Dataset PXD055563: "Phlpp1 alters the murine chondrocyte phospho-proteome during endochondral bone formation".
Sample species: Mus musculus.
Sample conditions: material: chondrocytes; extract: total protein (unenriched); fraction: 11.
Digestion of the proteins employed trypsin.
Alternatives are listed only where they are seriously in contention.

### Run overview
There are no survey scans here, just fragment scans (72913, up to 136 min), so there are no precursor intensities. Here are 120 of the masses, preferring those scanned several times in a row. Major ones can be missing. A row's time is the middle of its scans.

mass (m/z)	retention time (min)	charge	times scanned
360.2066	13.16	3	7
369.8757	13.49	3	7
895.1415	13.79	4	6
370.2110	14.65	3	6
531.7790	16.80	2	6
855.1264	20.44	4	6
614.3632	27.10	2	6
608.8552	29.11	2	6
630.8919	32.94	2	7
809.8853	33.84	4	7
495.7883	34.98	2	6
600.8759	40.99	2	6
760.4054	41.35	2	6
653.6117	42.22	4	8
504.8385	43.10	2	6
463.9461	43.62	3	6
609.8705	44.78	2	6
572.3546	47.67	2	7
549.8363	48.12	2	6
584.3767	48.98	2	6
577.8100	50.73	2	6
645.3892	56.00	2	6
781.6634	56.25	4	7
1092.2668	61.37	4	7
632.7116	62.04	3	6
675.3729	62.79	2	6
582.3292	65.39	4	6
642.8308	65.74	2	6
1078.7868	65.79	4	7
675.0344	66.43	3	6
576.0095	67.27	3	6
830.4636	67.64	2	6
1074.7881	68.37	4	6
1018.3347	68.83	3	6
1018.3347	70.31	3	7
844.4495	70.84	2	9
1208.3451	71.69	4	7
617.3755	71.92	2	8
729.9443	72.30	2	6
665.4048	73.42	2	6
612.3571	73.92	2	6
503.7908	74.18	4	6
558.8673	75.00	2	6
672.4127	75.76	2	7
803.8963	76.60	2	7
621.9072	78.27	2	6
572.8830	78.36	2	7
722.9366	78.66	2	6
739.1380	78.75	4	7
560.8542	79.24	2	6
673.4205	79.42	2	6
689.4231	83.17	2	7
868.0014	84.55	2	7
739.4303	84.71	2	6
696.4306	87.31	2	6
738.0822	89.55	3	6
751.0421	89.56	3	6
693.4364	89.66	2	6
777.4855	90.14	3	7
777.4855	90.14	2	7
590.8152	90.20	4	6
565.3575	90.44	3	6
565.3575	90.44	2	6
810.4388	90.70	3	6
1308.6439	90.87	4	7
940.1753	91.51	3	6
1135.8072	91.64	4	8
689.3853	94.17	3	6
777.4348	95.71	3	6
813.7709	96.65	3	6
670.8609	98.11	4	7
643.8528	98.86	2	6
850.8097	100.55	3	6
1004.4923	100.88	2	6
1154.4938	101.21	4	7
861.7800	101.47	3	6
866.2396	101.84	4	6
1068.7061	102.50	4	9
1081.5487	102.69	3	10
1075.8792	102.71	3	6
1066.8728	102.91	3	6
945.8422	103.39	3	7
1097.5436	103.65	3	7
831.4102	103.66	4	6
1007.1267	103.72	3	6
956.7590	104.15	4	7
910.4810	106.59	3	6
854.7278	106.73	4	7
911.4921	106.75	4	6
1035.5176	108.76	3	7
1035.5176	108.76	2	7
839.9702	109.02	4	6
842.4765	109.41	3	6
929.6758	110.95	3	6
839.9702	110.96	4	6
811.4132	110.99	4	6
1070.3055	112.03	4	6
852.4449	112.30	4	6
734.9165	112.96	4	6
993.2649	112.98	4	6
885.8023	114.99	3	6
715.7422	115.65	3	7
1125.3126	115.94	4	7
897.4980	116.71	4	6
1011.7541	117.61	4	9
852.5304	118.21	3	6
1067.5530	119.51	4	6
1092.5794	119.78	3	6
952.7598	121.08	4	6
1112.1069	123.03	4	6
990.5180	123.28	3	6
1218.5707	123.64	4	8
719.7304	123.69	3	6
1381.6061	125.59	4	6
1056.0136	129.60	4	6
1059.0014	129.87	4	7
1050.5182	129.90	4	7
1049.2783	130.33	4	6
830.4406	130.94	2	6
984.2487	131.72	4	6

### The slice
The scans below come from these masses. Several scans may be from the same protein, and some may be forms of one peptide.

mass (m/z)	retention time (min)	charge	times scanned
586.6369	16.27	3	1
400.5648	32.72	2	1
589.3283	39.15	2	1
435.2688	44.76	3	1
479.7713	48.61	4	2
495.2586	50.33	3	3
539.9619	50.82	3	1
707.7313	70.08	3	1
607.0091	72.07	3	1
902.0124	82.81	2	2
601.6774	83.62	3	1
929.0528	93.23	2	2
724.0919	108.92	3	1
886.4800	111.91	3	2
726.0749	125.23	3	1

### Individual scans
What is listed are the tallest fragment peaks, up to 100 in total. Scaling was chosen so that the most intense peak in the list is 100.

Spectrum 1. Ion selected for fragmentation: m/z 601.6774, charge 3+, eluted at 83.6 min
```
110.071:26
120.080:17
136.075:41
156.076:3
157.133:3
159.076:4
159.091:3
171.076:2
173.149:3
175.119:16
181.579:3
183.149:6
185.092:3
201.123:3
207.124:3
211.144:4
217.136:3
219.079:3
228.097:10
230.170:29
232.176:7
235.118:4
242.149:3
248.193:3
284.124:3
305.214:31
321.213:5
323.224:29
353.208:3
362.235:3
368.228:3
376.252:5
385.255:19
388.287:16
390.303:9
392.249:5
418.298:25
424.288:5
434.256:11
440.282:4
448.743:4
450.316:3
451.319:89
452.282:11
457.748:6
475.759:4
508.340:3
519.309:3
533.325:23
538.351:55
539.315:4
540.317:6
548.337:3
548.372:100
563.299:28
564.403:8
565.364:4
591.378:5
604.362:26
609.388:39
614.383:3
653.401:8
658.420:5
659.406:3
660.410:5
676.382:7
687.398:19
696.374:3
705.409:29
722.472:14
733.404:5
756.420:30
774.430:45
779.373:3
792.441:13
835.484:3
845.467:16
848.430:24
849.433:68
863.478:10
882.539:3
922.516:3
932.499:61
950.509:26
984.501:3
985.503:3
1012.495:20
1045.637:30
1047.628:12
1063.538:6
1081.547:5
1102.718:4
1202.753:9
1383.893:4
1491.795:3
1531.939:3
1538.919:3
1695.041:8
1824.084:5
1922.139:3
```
What each peak is:
m/z 305.214: cleaved tag
m/z 390.303: a1
m/z 418.298: b1
m/z 451.319: y1
m/z 533.325: b2
m/z 538.351: y2
m/z 591.378: y3-H2O
m/z 604.362: b3
m/z 609.388: y3
m/z 687.398: b4-H2O
m/z 705.409: b4
m/z 722.472: y4
m/z 774.430: b5-H2O
m/z 792.441: b5
m/z 835.484: a6
m/z 845.467: b6-H2O
m/z 863.478: b6
m/z 922.516: a7
m/z 932.499: b7-H2O
m/z 950.509: b7
m/z 1063.538: b8-H2O
m/z 1081.547: b8
Sequence: (tmtpro)-IDATSASMLASK(tmtpro) - 0.99

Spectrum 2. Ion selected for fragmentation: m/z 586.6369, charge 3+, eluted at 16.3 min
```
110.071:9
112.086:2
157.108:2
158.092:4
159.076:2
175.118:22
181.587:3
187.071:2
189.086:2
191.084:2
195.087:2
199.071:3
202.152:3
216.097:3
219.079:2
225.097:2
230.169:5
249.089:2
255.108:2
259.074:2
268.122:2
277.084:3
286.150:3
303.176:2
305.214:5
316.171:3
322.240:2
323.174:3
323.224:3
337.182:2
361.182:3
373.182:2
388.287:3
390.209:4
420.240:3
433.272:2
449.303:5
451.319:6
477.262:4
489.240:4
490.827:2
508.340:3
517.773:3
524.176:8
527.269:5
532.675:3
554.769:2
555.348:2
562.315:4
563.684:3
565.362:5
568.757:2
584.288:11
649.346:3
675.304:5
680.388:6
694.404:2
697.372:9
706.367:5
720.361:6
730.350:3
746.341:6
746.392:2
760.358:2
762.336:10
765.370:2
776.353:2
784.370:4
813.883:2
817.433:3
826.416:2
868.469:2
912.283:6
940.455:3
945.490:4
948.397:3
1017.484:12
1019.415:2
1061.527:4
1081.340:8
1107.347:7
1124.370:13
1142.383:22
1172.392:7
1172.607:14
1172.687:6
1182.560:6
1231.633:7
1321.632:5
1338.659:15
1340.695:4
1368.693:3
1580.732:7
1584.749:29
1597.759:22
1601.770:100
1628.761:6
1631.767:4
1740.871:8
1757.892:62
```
What each peak is:
m/z 110.071: imm(H)
m/z 112.086: imm(R-NH3)
m/z 157.108: y1-H2O
m/z 158.092: y1-NH3
m/z 175.118: y1
m/z 286.150: y2-NH3
m/z 303.176: y2
m/z 305.214: cleaved tag
m/z 337.182: b3-NH3²⁺
m/z 373.182: y3-NH3
m/z 390.209: y3
m/z 420.240: b1
m/z 527.269: y4
m/z 584.288: y5
m/z 697.372: y6
m/z 826.416: y7
m/z 940.455: y8
m/z 1061.527: b6
m/z 1182.560: y10
m/z 1231.633: b8
m/z 1321.632: y11-NH3
m/z 1338.659: y11
m/z 1340.695: a9
m/z 1368.693: b9
m/z 1757.892: precursor
Sequence: (tmtpro)-DRNQNELGHSQR - 0.99

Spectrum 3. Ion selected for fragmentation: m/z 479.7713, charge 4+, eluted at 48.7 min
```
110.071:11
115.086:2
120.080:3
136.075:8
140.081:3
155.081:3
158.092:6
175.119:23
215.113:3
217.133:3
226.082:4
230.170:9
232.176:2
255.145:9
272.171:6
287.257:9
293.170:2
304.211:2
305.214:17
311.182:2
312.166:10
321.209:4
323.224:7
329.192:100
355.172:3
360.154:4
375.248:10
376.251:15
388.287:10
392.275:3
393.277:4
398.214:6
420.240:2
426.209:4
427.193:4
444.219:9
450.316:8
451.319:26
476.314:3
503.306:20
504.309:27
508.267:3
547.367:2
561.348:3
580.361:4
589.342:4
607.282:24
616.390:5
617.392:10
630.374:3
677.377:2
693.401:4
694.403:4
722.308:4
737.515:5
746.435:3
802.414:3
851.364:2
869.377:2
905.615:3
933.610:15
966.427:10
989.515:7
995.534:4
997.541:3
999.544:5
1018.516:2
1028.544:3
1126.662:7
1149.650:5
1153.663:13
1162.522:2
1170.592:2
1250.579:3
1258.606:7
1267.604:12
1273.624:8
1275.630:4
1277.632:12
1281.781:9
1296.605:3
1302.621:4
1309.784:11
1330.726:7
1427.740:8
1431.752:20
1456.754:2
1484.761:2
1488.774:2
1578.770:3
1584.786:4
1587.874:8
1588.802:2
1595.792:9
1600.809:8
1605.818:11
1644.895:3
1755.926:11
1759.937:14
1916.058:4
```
What each peak is:
m/z 120.080: imm(F)
m/z 136.075: imm(Y)
m/z 158.092: y1-NH3
m/z 175.119: y1
m/z 255.145: y2-NH3
m/z 272.171: y2
m/z 305.214: cleaved tag
m/z 311.182: y3-H2O
m/z 312.166: y3-NH3
m/z 329.192: y3
m/z 360.154: internal PFD
m/z 426.209: y4-H2O
m/z 427.193: y4-NH3
m/z 444.219: y4
m/z 607.282: y5
m/z 722.308: y6
m/z 737.515: b1
m/z 851.364: y7-H2O
m/z 869.377: y7
m/z 933.610: b3-NH3
m/z 966.427: y8
m/z 1162.522: y10-NH3
m/z 1281.781: a6
m/z 1309.784: b6
m/z 1587.874: b8
m/z 1644.895: b9
m/z 1916.058: precursor
Sequence: (tmtpro)-K(tmtpro)GRPFDYN(deam)GPR - 0.99

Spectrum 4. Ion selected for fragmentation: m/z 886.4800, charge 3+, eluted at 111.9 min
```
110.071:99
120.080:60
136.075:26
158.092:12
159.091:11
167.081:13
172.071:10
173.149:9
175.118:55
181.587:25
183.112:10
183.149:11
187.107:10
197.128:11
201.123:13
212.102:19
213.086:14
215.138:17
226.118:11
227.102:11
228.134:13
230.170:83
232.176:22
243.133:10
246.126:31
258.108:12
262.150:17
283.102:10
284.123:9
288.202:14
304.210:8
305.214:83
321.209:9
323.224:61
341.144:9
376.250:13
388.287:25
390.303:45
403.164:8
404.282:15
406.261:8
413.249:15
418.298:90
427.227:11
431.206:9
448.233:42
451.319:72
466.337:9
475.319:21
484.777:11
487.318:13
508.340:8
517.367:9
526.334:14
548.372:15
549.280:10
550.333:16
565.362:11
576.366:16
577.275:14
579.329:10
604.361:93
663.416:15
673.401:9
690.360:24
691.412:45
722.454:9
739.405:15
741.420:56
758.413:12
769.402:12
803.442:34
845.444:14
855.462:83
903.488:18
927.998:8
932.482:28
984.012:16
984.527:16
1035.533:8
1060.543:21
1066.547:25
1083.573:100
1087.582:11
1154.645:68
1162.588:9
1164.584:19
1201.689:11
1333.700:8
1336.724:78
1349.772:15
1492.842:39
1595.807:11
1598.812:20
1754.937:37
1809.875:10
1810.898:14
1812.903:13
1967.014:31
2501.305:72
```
What each peak is:
m/z 120.080: imm(F)
m/z 158.092: y1-NH3
m/z 175.118: y1
m/z 288.202: y2
m/z 305.214: cleaved tag
m/z 390.303: a1
m/z 403.164: internal LEC(cam)
m/z 418.298: b1
m/z 431.206: y3-NH3
m/z 448.233: y3
m/z 550.333: a2
m/z 577.275: y4
m/z 663.416: a3
m/z 673.401: b3-H2O
m/z 690.360: y5
m/z 691.412: b3
m/z 803.442: y6
m/z 903.488: b5
m/z 927.998: b10²⁺
m/z 932.482: y7
m/z 984.012: y13²⁺
m/z 1035.533: internal PDFDK(tmtpro)Q
m/z 1060.543: y8
m/z 1492.842: y9
m/z 1754.937: y11
m/z 1967.014: y13
Sequence: (tmtpro)-LC(cam)LPDFDK(tmtpro)QELLEC(cam)IR - 0.99

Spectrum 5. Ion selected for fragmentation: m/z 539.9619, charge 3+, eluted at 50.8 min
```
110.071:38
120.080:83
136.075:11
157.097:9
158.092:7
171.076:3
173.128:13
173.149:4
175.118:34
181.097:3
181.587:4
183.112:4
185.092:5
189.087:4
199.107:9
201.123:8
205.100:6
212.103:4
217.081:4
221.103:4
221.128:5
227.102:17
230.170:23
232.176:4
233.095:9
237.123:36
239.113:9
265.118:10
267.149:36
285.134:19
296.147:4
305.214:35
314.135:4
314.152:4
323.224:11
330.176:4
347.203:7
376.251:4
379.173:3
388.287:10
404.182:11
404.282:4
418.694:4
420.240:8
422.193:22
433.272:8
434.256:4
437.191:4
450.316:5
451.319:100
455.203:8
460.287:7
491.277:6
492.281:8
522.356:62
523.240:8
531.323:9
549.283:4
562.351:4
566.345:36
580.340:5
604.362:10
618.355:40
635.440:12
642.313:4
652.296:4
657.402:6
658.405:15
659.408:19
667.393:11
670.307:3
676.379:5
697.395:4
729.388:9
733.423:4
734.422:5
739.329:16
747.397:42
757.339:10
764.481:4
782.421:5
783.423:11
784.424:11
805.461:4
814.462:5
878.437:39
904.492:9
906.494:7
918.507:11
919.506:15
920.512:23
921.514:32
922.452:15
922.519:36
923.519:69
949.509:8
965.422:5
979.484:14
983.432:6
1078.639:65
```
What each peak is:
m/z 110.071: imm(H)
m/z 120.080: imm(F)
m/z 285.134: b2
m/z 305.214: cleaved tag
m/z 314.135: internal SPE
m/z 379.173: b6²⁺
m/z 404.182: b3-H2O
m/z 418.694: b7-H2O²⁺
m/z 422.193: b3
m/z 451.319: y1
m/z 522.356: y2
m/z 523.240: b4
m/z 635.440: y3
m/z 642.313: a5
m/z 652.296: b5-H2O
m/z 670.307: b5
m/z 739.329: b6-H2O
m/z 757.339: b6
m/z 764.481: y4
m/z 965.422: b8-H2O
m/z 983.432: b8
Sequence: FHHTFSPEIAK(tmtpro) - 0.99

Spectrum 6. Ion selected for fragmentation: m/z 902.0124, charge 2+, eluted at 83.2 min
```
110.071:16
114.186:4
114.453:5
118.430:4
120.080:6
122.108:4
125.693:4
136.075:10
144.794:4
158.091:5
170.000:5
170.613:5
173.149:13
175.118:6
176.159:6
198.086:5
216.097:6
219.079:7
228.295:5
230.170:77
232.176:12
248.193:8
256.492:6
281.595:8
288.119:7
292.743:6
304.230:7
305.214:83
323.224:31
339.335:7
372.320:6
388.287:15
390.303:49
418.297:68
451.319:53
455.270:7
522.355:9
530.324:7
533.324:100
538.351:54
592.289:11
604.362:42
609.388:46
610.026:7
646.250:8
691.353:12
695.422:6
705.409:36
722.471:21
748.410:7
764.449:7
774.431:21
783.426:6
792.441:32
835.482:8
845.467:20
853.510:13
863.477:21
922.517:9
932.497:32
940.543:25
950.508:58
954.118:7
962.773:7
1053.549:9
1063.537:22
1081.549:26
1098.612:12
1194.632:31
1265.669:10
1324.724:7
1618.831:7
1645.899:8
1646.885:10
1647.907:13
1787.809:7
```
The same neutral mass as scan 1, in a different charge state and at about the same time. Shared peaks include scan 1's b5, b6, b7, b8, y1, y2, y3 and y4.
What each peak is:
m/z 219.079: internal SM
m/z 288.119: internal DAT
m/z 305.214: cleaved tag
m/z 390.303: a1
m/z 418.297: b1
m/z 451.319: y1
m/z 533.324: b2
m/z 538.351: y2
m/z 604.362: b3
m/z 609.388: y3
m/z 705.409: b4
m/z 722.471: y4
m/z 764.449: a5
m/z 774.431: b5-H2O
m/z 792.441: b5
m/z 835.482: a6
m/z 845.467: b6-H2O
m/z 853.510: y5
m/z 863.477: b6
m/z 922.517: a7
m/z 932.497: b7-H2O
m/z 940.543: y6
m/z 950.508: b7
m/z 1053.549: a8
m/z 1063.537: b8-H2O
m/z 1081.549: b8
m/z 1098.612: y8
m/z 1194.632: b9
m/z 1265.669: b10
Sequence: (tmtpro)-IDATSASMLASK(tmtpro) - 0.99

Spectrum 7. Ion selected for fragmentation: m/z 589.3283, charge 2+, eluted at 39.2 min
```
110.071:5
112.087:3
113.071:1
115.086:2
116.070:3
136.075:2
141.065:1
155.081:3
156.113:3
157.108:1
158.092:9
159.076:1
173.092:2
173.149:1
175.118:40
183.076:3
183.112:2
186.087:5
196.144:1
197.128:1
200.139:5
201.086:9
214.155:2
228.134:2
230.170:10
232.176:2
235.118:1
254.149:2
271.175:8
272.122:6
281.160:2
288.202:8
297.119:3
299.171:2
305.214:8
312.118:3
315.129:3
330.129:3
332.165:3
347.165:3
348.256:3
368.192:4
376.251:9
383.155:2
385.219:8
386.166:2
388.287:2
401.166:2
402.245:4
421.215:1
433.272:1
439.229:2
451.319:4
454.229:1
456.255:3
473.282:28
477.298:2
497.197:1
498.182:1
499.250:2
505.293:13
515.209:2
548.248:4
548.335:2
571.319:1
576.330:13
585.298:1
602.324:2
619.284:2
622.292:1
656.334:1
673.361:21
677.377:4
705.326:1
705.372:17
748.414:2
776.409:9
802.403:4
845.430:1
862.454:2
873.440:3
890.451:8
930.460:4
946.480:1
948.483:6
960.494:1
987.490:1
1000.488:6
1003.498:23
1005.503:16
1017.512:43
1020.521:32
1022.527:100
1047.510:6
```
What each peak is:
m/z 112.087: imm(R-NH3)
m/z 157.108: y1-H2O
m/z 158.092: y1-NH3
m/z 175.118: y1
m/z 271.175: y2-NH3
m/z 272.122: internal AEA
m/z 288.202: y2
m/z 297.119: internal EAN-H2O
m/z 299.171: internal ANL
m/z 305.214: cleaved tag
m/z 312.118: internal EAE-H2O
m/z 315.129: internal EAN
m/z 330.129: internal EAE
m/z 348.256: a1
m/z 376.251: b1
m/z 385.219: y3-NH3
m/z 386.166: internal AEAN
m/z 401.166: internal EAEA
m/z 402.245: y3
m/z 456.255: y4-NH3
m/z 473.282: y4
m/z 477.298: a2
m/z 505.293: b2
m/z 548.335: a3
m/z 576.330: b3
m/z 585.298: y5-NH3
m/z 602.324: y5
m/z 656.334: y6-NH3
m/z 673.361: y6
m/z 677.377: a4
m/z 705.372: b4
m/z 748.414: a5
m/z 776.409: b5
m/z 802.403: y7
m/z 862.454: a6
m/z 890.451: b6
Sequence: (tmtpro)-AEAEANLR - 0.99

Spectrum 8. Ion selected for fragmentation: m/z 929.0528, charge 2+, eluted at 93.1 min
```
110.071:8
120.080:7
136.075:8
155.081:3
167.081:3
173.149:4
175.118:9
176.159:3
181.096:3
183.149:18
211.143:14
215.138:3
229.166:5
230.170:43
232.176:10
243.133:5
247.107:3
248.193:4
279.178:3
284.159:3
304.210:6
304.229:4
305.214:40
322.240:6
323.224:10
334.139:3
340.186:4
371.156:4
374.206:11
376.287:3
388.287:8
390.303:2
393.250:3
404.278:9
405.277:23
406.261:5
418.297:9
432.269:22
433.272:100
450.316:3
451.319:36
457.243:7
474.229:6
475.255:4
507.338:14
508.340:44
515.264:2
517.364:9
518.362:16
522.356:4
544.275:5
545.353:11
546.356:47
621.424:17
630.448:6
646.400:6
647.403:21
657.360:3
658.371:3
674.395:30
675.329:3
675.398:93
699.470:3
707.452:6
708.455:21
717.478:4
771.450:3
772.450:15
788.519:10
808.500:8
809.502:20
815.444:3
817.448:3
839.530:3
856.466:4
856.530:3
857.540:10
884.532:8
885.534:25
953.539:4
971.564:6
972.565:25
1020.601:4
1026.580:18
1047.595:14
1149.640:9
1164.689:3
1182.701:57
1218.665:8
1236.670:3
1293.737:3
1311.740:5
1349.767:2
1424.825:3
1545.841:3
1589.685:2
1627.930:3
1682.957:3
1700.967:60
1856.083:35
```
What each peak is:
m/z 136.075: imm(Y)
m/z 183.149: internal PI-CO
m/z 211.143: internal PI
m/z 215.138: internal LE-CO
m/z 243.133: internal LE
m/z 305.214: cleaved tag
m/z 340.186: internal LEP
m/z 374.206: internal PIY
m/z 405.277: a1
m/z 433.272: b1
m/z 451.319: y1
m/z 475.255: internal PIYT
m/z 508.340: y2
m/z 518.362: a2
m/z 546.356: b2
m/z 621.424: y3
m/z 647.403: a3
m/z 658.371: b3-NH3
m/z 675.398: b3
m/z 708.455: y4
m/z 772.450: b4
m/z 809.502: y5
m/z 857.540: a5
m/z 885.534: b5
m/z 972.565: y6
m/z 1149.640: b7
m/z 1164.689: y8-H2O
m/z 1182.701: y8
m/z 1218.665: b8-H2O
m/z 1236.670: b8
m/z 1293.737: y9-H2O
m/z 1311.740: y9
m/z 1349.767: b9
m/z 1424.825: y10
Sequence: (tmtpro)-QLEPIYTSLGK(tmtpro) - 0.99

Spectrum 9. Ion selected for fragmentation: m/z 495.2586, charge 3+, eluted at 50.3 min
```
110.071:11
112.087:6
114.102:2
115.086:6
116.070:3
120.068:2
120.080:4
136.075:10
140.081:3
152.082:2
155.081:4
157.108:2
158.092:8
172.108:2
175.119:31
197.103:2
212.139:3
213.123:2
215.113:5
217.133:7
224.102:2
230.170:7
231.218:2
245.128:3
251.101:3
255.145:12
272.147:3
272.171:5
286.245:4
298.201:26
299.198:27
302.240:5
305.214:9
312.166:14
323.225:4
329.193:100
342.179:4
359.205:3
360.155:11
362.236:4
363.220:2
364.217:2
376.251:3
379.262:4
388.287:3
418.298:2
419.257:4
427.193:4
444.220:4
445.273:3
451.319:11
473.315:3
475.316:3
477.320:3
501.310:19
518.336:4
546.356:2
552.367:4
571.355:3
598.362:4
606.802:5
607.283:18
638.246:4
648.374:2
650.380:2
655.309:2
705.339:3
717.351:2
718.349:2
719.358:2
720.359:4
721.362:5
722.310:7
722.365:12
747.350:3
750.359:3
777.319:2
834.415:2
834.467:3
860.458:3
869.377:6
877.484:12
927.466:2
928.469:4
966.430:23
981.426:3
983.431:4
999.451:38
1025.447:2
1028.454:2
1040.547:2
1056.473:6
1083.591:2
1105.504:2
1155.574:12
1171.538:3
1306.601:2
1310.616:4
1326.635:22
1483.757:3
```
Compared with scan 3, this peptide measures about 432.30 Da lighter. Recurring here: scan 3's y1, y2, y3, y4, y5, y6, y7 and y8. Moved by the same mass: that scan's b6 to 877.484 (b5 here), b8 to 1155.574 (b7 here).
What each peak is:
m/z 112.087: imm(R-NH3)
m/z 120.080: imm(F)
m/z 136.075: imm(Y)
m/z 155.081: internal GP
m/z 157.108: y1-H2O
m/z 158.092: y1-NH3
m/z 175.119: y1
m/z 217.133: internal PF-CO
m/z 245.128: internal PF
m/z 255.145: y2-NH3
m/z 272.171: y2
m/z 305.214: cleaved tag
m/z 312.166: y3-NH3
m/z 329.193: y3
m/z 360.155: internal PFD
m/z 362.236: b1
m/z 427.193: y4-NH3
m/z 444.220: y4
m/z 501.310: b2-NH3
m/z 518.336: b2
m/z 598.362: b3-NH3
m/z 606.802: b8²⁺
m/z 607.283: y5
m/z 638.246: internal PFDYN(deam)
m/z 722.310: y6
m/z 860.458: b5-NH3
m/z 869.377: y7
m/z 877.484: b5
m/z 966.430: y8
m/z 1040.547: b6
m/z 1105.504: y9-NH3
m/z 1155.574: b7
m/z 1483.757: precursor
Sequence: (tmtpro)-GRPFDYN(deam)GPR - 0.99

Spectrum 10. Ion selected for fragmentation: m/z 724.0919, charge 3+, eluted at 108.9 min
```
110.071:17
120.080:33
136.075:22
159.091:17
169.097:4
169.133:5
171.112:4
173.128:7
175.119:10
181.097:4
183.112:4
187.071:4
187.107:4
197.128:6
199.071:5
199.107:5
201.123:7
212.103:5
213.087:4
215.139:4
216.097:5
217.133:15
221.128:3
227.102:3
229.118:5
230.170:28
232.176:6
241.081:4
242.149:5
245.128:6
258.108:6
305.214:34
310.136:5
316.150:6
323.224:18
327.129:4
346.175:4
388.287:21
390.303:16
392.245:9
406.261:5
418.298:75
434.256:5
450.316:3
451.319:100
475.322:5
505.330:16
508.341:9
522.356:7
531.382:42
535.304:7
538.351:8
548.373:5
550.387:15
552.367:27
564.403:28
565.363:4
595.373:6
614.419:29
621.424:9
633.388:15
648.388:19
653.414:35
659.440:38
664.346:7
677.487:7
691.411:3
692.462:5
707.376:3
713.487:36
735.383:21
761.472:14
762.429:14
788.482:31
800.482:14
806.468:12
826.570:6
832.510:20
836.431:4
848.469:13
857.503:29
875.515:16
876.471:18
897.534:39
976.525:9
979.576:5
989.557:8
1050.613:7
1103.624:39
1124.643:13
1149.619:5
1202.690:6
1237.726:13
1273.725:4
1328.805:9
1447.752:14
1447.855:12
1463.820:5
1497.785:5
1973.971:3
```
What each peak is:
m/z 120.080: imm(F)
m/z 169.097: internal AP
m/z 171.112: internal VA
m/z 173.128: internal SI-CO
m/z 183.112: internal SI-H2O
m/z 201.123: internal SI
m/z 217.133: internal PF-CO
m/z 229.118: internal ID
m/z 242.149: internal LQ
m/z 245.128: internal PF
m/z 258.108: internal QE
m/z 305.214: cleaved tag
m/z 316.150: internal SID
m/z 346.175: internal PFT
m/z 390.303: a1
m/z 418.298: b1
m/z 451.319: y1
m/z 531.382: b2
m/z 552.367: y2
m/z 653.414: y3
m/z 659.440: b3
m/z 788.482: b4
m/z 800.482: y4
m/z 857.503: b5-H2O
m/z 875.515: b5
m/z 897.534: y5
m/z 1050.613: y7-NH3
m/z 1103.624: b7
m/z 1202.690: b8
m/z 1273.725: b9
Sequence: (tmtpro)-ILQESIDVAPFTTK(tmtpro) - 0.99

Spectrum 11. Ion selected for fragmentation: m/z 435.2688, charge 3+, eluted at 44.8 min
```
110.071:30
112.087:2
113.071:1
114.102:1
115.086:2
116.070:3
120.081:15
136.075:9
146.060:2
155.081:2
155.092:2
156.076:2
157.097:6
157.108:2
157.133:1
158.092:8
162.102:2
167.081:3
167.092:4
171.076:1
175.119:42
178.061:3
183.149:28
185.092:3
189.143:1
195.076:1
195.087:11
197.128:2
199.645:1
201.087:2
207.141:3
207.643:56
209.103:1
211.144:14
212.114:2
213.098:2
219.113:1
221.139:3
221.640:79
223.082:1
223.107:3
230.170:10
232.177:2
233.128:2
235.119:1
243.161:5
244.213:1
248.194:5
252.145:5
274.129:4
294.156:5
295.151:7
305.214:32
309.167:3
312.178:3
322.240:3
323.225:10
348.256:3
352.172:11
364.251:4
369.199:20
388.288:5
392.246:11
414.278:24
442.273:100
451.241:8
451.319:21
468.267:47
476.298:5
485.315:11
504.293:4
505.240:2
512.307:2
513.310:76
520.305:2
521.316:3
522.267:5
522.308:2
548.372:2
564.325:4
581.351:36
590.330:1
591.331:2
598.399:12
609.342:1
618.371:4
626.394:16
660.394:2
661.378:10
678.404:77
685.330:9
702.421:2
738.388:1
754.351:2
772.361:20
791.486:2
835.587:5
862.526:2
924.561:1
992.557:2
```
What each peak is:
m/z 110.071: imm(H)
m/z 112.087: imm(R-NH3)
m/z 157.097: internal VG
m/z 157.108: y1-H2O
m/z 158.092: y1-NH3
m/z 167.092: internal GH-CO
m/z 175.119: y1
m/z 183.149: internal LP-CO
m/z 195.087: internal GH
m/z 211.144: internal LP
m/z 221.640: b1²⁺
m/z 294.156: internal VGH
m/z 295.151: y2-NH3
m/z 305.214: cleaved tag
m/z 312.178: y2
m/z 352.172: y3-NH3
m/z 369.199: y3
m/z 414.278: a1
m/z 442.273: b1
m/z 451.241: y4-NH3
m/z 468.267: y4
m/z 485.315: a2
m/z 504.293: internal PLVGH
m/z 513.310: b2
m/z 564.325: y5-NH3
m/z 581.351: y5
m/z 598.399: a3
m/z 626.394: b3
m/z 661.378: y6-NH3
m/z 678.404: y6
m/z 791.486: y7
m/z 862.526: y8
Sequence: (tmtpro)-HALPLVGHR - 0.99

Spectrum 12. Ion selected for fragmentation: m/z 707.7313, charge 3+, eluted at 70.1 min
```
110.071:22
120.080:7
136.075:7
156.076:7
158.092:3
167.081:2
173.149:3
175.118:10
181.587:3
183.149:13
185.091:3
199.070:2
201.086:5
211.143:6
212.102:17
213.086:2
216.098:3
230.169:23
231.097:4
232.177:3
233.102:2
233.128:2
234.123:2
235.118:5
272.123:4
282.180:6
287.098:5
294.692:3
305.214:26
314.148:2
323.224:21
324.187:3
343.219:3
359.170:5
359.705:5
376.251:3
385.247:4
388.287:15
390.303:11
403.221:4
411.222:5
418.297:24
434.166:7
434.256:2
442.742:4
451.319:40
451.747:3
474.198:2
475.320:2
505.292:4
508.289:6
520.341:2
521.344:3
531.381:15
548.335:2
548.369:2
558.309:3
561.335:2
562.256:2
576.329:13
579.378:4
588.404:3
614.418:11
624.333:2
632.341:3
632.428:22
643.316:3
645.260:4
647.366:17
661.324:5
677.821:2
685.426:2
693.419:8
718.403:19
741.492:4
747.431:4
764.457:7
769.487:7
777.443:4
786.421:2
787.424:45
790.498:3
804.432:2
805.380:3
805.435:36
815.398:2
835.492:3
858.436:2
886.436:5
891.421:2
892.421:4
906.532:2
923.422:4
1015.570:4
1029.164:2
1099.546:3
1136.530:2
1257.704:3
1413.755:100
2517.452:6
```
What each peak is:
m/z 272.123: internal EAA
m/z 282.180: internal PIA
m/z 305.214: cleaved tag
m/z 376.251: b1
m/z 411.222: internal PIAE
m/z 451.319: y1
m/z 505.292: b2
m/z 548.335: a3
m/z 576.329: b3
m/z 579.378: y2
m/z 647.366: b4
m/z 693.419: y3
m/z 718.403: b5
m/z 747.431: y4-NH3
m/z 764.457: y4
m/z 777.443: a6
m/z 787.424: b6-H2O
m/z 805.435: b6
m/z 835.492: y5
m/z 906.532: y6
m/z 1015.570: b8
Sequence: (tmtpro)-AEAAASPIAEAAANQK(tmtpro) - 0.99

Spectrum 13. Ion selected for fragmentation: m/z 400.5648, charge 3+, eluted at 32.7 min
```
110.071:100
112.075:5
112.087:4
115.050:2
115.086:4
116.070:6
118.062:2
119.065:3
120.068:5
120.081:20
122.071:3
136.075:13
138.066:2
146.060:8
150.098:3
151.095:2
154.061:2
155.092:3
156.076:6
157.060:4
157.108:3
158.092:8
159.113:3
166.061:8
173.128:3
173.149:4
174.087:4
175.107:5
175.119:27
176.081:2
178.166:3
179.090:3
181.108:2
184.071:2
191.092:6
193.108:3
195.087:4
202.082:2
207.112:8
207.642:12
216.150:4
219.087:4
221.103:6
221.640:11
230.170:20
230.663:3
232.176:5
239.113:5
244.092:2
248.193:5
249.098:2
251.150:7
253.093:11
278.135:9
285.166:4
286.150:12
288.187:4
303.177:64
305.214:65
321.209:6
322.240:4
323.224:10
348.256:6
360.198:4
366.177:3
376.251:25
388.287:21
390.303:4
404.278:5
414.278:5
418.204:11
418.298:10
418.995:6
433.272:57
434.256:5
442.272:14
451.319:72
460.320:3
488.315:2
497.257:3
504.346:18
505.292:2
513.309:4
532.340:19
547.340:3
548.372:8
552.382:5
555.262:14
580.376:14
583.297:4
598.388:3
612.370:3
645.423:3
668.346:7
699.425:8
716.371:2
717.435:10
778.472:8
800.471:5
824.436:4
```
What each peak is:
m/z 110.071: imm(H)
m/z 112.087: imm(R-NH3)
m/z 157.108: y1-H2O
m/z 158.092: y1-NH3
m/z 175.119: y1
m/z 278.135: y4²⁺
m/z 285.166: y2-H2O
m/z 286.150: y2-NH3
m/z 303.177: y2
m/z 305.214: cleaved tag
m/z 348.256: a1
m/z 366.177: internal LHD
m/z 376.251: b1
m/z 418.204: y3
m/z 433.272: b2
m/z 504.346: a3
m/z 532.340: b3
m/z 555.262: y4
m/z 645.423: b4
m/z 668.346: y5
m/z 824.436: y7
Sequence: (tmtpro)-AGVLHDQR - 0.99

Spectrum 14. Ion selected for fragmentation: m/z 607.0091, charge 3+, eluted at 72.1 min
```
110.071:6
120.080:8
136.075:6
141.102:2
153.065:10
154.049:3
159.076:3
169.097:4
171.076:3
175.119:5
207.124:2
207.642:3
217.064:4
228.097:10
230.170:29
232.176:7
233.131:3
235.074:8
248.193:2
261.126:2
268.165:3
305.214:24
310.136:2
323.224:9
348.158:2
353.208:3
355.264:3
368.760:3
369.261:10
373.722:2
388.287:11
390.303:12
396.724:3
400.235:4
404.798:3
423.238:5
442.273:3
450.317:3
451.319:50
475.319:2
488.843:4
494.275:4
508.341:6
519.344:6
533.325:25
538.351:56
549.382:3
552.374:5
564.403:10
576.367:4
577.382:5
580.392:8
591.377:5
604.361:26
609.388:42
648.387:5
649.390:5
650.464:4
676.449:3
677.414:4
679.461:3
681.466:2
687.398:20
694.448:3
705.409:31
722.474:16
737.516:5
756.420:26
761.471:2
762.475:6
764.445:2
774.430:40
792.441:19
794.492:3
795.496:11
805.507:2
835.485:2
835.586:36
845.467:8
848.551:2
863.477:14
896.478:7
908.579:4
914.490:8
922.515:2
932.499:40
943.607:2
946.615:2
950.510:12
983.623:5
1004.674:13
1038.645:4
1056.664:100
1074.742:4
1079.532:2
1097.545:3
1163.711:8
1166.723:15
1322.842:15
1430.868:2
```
Against scan 1, this peptide measures about 16.00 Da heavier. Recurring here: scan 1's b4, b5, b6, b7, y1, y2, y3 and y4. Shifted by that mass: that scan's b8 to 1097.545.
What each peak is:
m/z 159.076: internal SA
m/z 217.064: internal SM(ox)-H2O
m/z 233.131: internal M(ox)L-CO
m/z 235.074: internal SM(ox)
m/z 261.126: internal M(ox)L
m/z 305.214: cleaved tag
m/z 348.158: internal SM(ox)L
m/z 390.303: a1
m/z 451.319: y1
m/z 533.325: b2
m/z 538.351: y2
m/z 576.367: a3
m/z 591.377: y3-H2O
m/z 604.361: b3
m/z 609.388: y3
m/z 677.414: a4
m/z 687.398: b4-H2O
m/z 705.409: b4
m/z 722.474: y4
m/z 764.445: a5
m/z 774.430: b5-H2O
m/z 792.441: b5
m/z 805.507: y5-CH4SO
m/z 835.485: a6
m/z 845.467: b6-H2O
m/z 863.477: b6
m/z 922.515: a7
m/z 932.499: b7-H2O
m/z 950.510: b7
m/z 1079.532: b8-H2O
m/z 1097.545: b8
Sequence: (tmtpro)-IDATSASM(ox)LASK(tmtpro) - 0.99

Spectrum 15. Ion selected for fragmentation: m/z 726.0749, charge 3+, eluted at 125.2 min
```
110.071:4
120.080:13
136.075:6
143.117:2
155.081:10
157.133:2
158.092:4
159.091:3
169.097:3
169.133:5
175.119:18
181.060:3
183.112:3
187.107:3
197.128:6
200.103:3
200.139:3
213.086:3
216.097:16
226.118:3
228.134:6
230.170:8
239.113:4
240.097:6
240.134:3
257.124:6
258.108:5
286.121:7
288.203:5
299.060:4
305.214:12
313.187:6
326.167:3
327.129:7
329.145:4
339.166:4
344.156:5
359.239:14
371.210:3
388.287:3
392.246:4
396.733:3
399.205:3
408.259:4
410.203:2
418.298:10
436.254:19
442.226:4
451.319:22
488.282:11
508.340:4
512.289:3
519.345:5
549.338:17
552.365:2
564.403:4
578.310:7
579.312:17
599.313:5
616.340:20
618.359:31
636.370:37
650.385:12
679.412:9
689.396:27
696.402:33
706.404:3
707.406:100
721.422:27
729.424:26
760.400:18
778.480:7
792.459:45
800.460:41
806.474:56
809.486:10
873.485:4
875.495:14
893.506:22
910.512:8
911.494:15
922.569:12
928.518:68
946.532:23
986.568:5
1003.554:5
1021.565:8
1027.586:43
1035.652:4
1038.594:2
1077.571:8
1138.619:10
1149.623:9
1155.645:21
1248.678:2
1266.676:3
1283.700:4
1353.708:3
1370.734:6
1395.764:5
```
What each peak is:
m/z 158.092: y1-NH3
m/z 175.119: y1
m/z 226.118: internal APG
m/z 240.134: internal AAP
m/z 286.121: internal PGM
m/z 305.214: cleaved tag
m/z 399.205: internal PGMI
m/z 418.298: b1
m/z 512.289: internal PGMIL
m/z 519.345: b2
m/z 650.385: b3
m/z 696.402: y6-CH4SO
m/z 721.422: b4
m/z 760.400: y6
m/z 792.459: b5
m/z 809.486: y7-CH4SO
m/z 873.485: y7
m/z 922.569: y8-CH4SO
m/z 928.518: b7-H2O
m/z 946.532: b7
m/z 986.568: y8
m/z 1035.652: y9-CH4SO
m/z 1077.571: b8
Sequence: (tmtpro)-ITMAAPGMILLPVIM(ox)ER - 0.75 / (tmtpro)-ITMAAPGMILLP(ox)VIMER - 0.10
The fragments leave the site open.

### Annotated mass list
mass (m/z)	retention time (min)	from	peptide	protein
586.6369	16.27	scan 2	(tmtpro)-DRNQNELGHSQR	Sfxn2
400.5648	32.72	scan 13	(tmtpro)-AGVLHDQR	Ccdc8
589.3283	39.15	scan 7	(tmtpro)-AEAEANLR	Ccdc8
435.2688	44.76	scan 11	(tmtpro)-HALPLVGHR	Pdia4
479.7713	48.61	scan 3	(tmtpro)-K(tmtpro)GRPFDYN(deam)GPR	Pdia4
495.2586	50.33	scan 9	(tmtpro)-GRPFDYN(deam)GPR	Pdia4
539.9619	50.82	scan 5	FHHTFSPEIAK(tmtpro)	Pdia4
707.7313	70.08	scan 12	(tmtpro)-AEAAASPIAEAAANQK(tmtpro)	Ccdc8
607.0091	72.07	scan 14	(tmtpro)-IDATSASM(ox)LASK(tmtpro)	Pdia4
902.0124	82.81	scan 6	(tmtpro)-IDATSASMLASK(tmtpro)	Pdia4
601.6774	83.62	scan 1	(tmtpro)-IDATSASMLASK(tmtpro)	Pdia4
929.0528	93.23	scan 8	(tmtpro)-QLEPIYTSLGK(tmtpro)	Pdia4
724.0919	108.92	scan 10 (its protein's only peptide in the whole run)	(tmtpro)-ILQESIDVAPFTTK(tmtpro)	Jmjd1c (rests on one peptide)
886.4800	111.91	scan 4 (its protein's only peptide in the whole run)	(tmtpro)-LC(cam)LPDFDK(tmtpro)QELLEC(cam)IR	Bcat2 (rests on one peptide)
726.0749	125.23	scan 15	(tmtpro)-ITMAAPGMILLPVIM(ox)ER (site uncertain)	Sfxn2

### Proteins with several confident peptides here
- Scans 1, 3, 5, 6, 8, 9, 11 and 14: 6 peptides of Protein disulfide-isomerase A4 (Pdia4, P08003). These scans cover residues 113-124, 253-263, 329-339, 385-393 and 553-563 of its 638 residues.
- Scans 2 and 15: 2 peptides of Sideroflexin-2 (Sfxn2, Q925N2). These scans cover residues 208-219 and 233-249 of its 322 residues.
- Scans 7, 12 and 13: 3 peptides of Coiled-coil domain-containing protein 8 homolog (Ccdc8, D3YZV8). These scans cover residues 408-423, 536-543 and 592-599 of its 685 residues.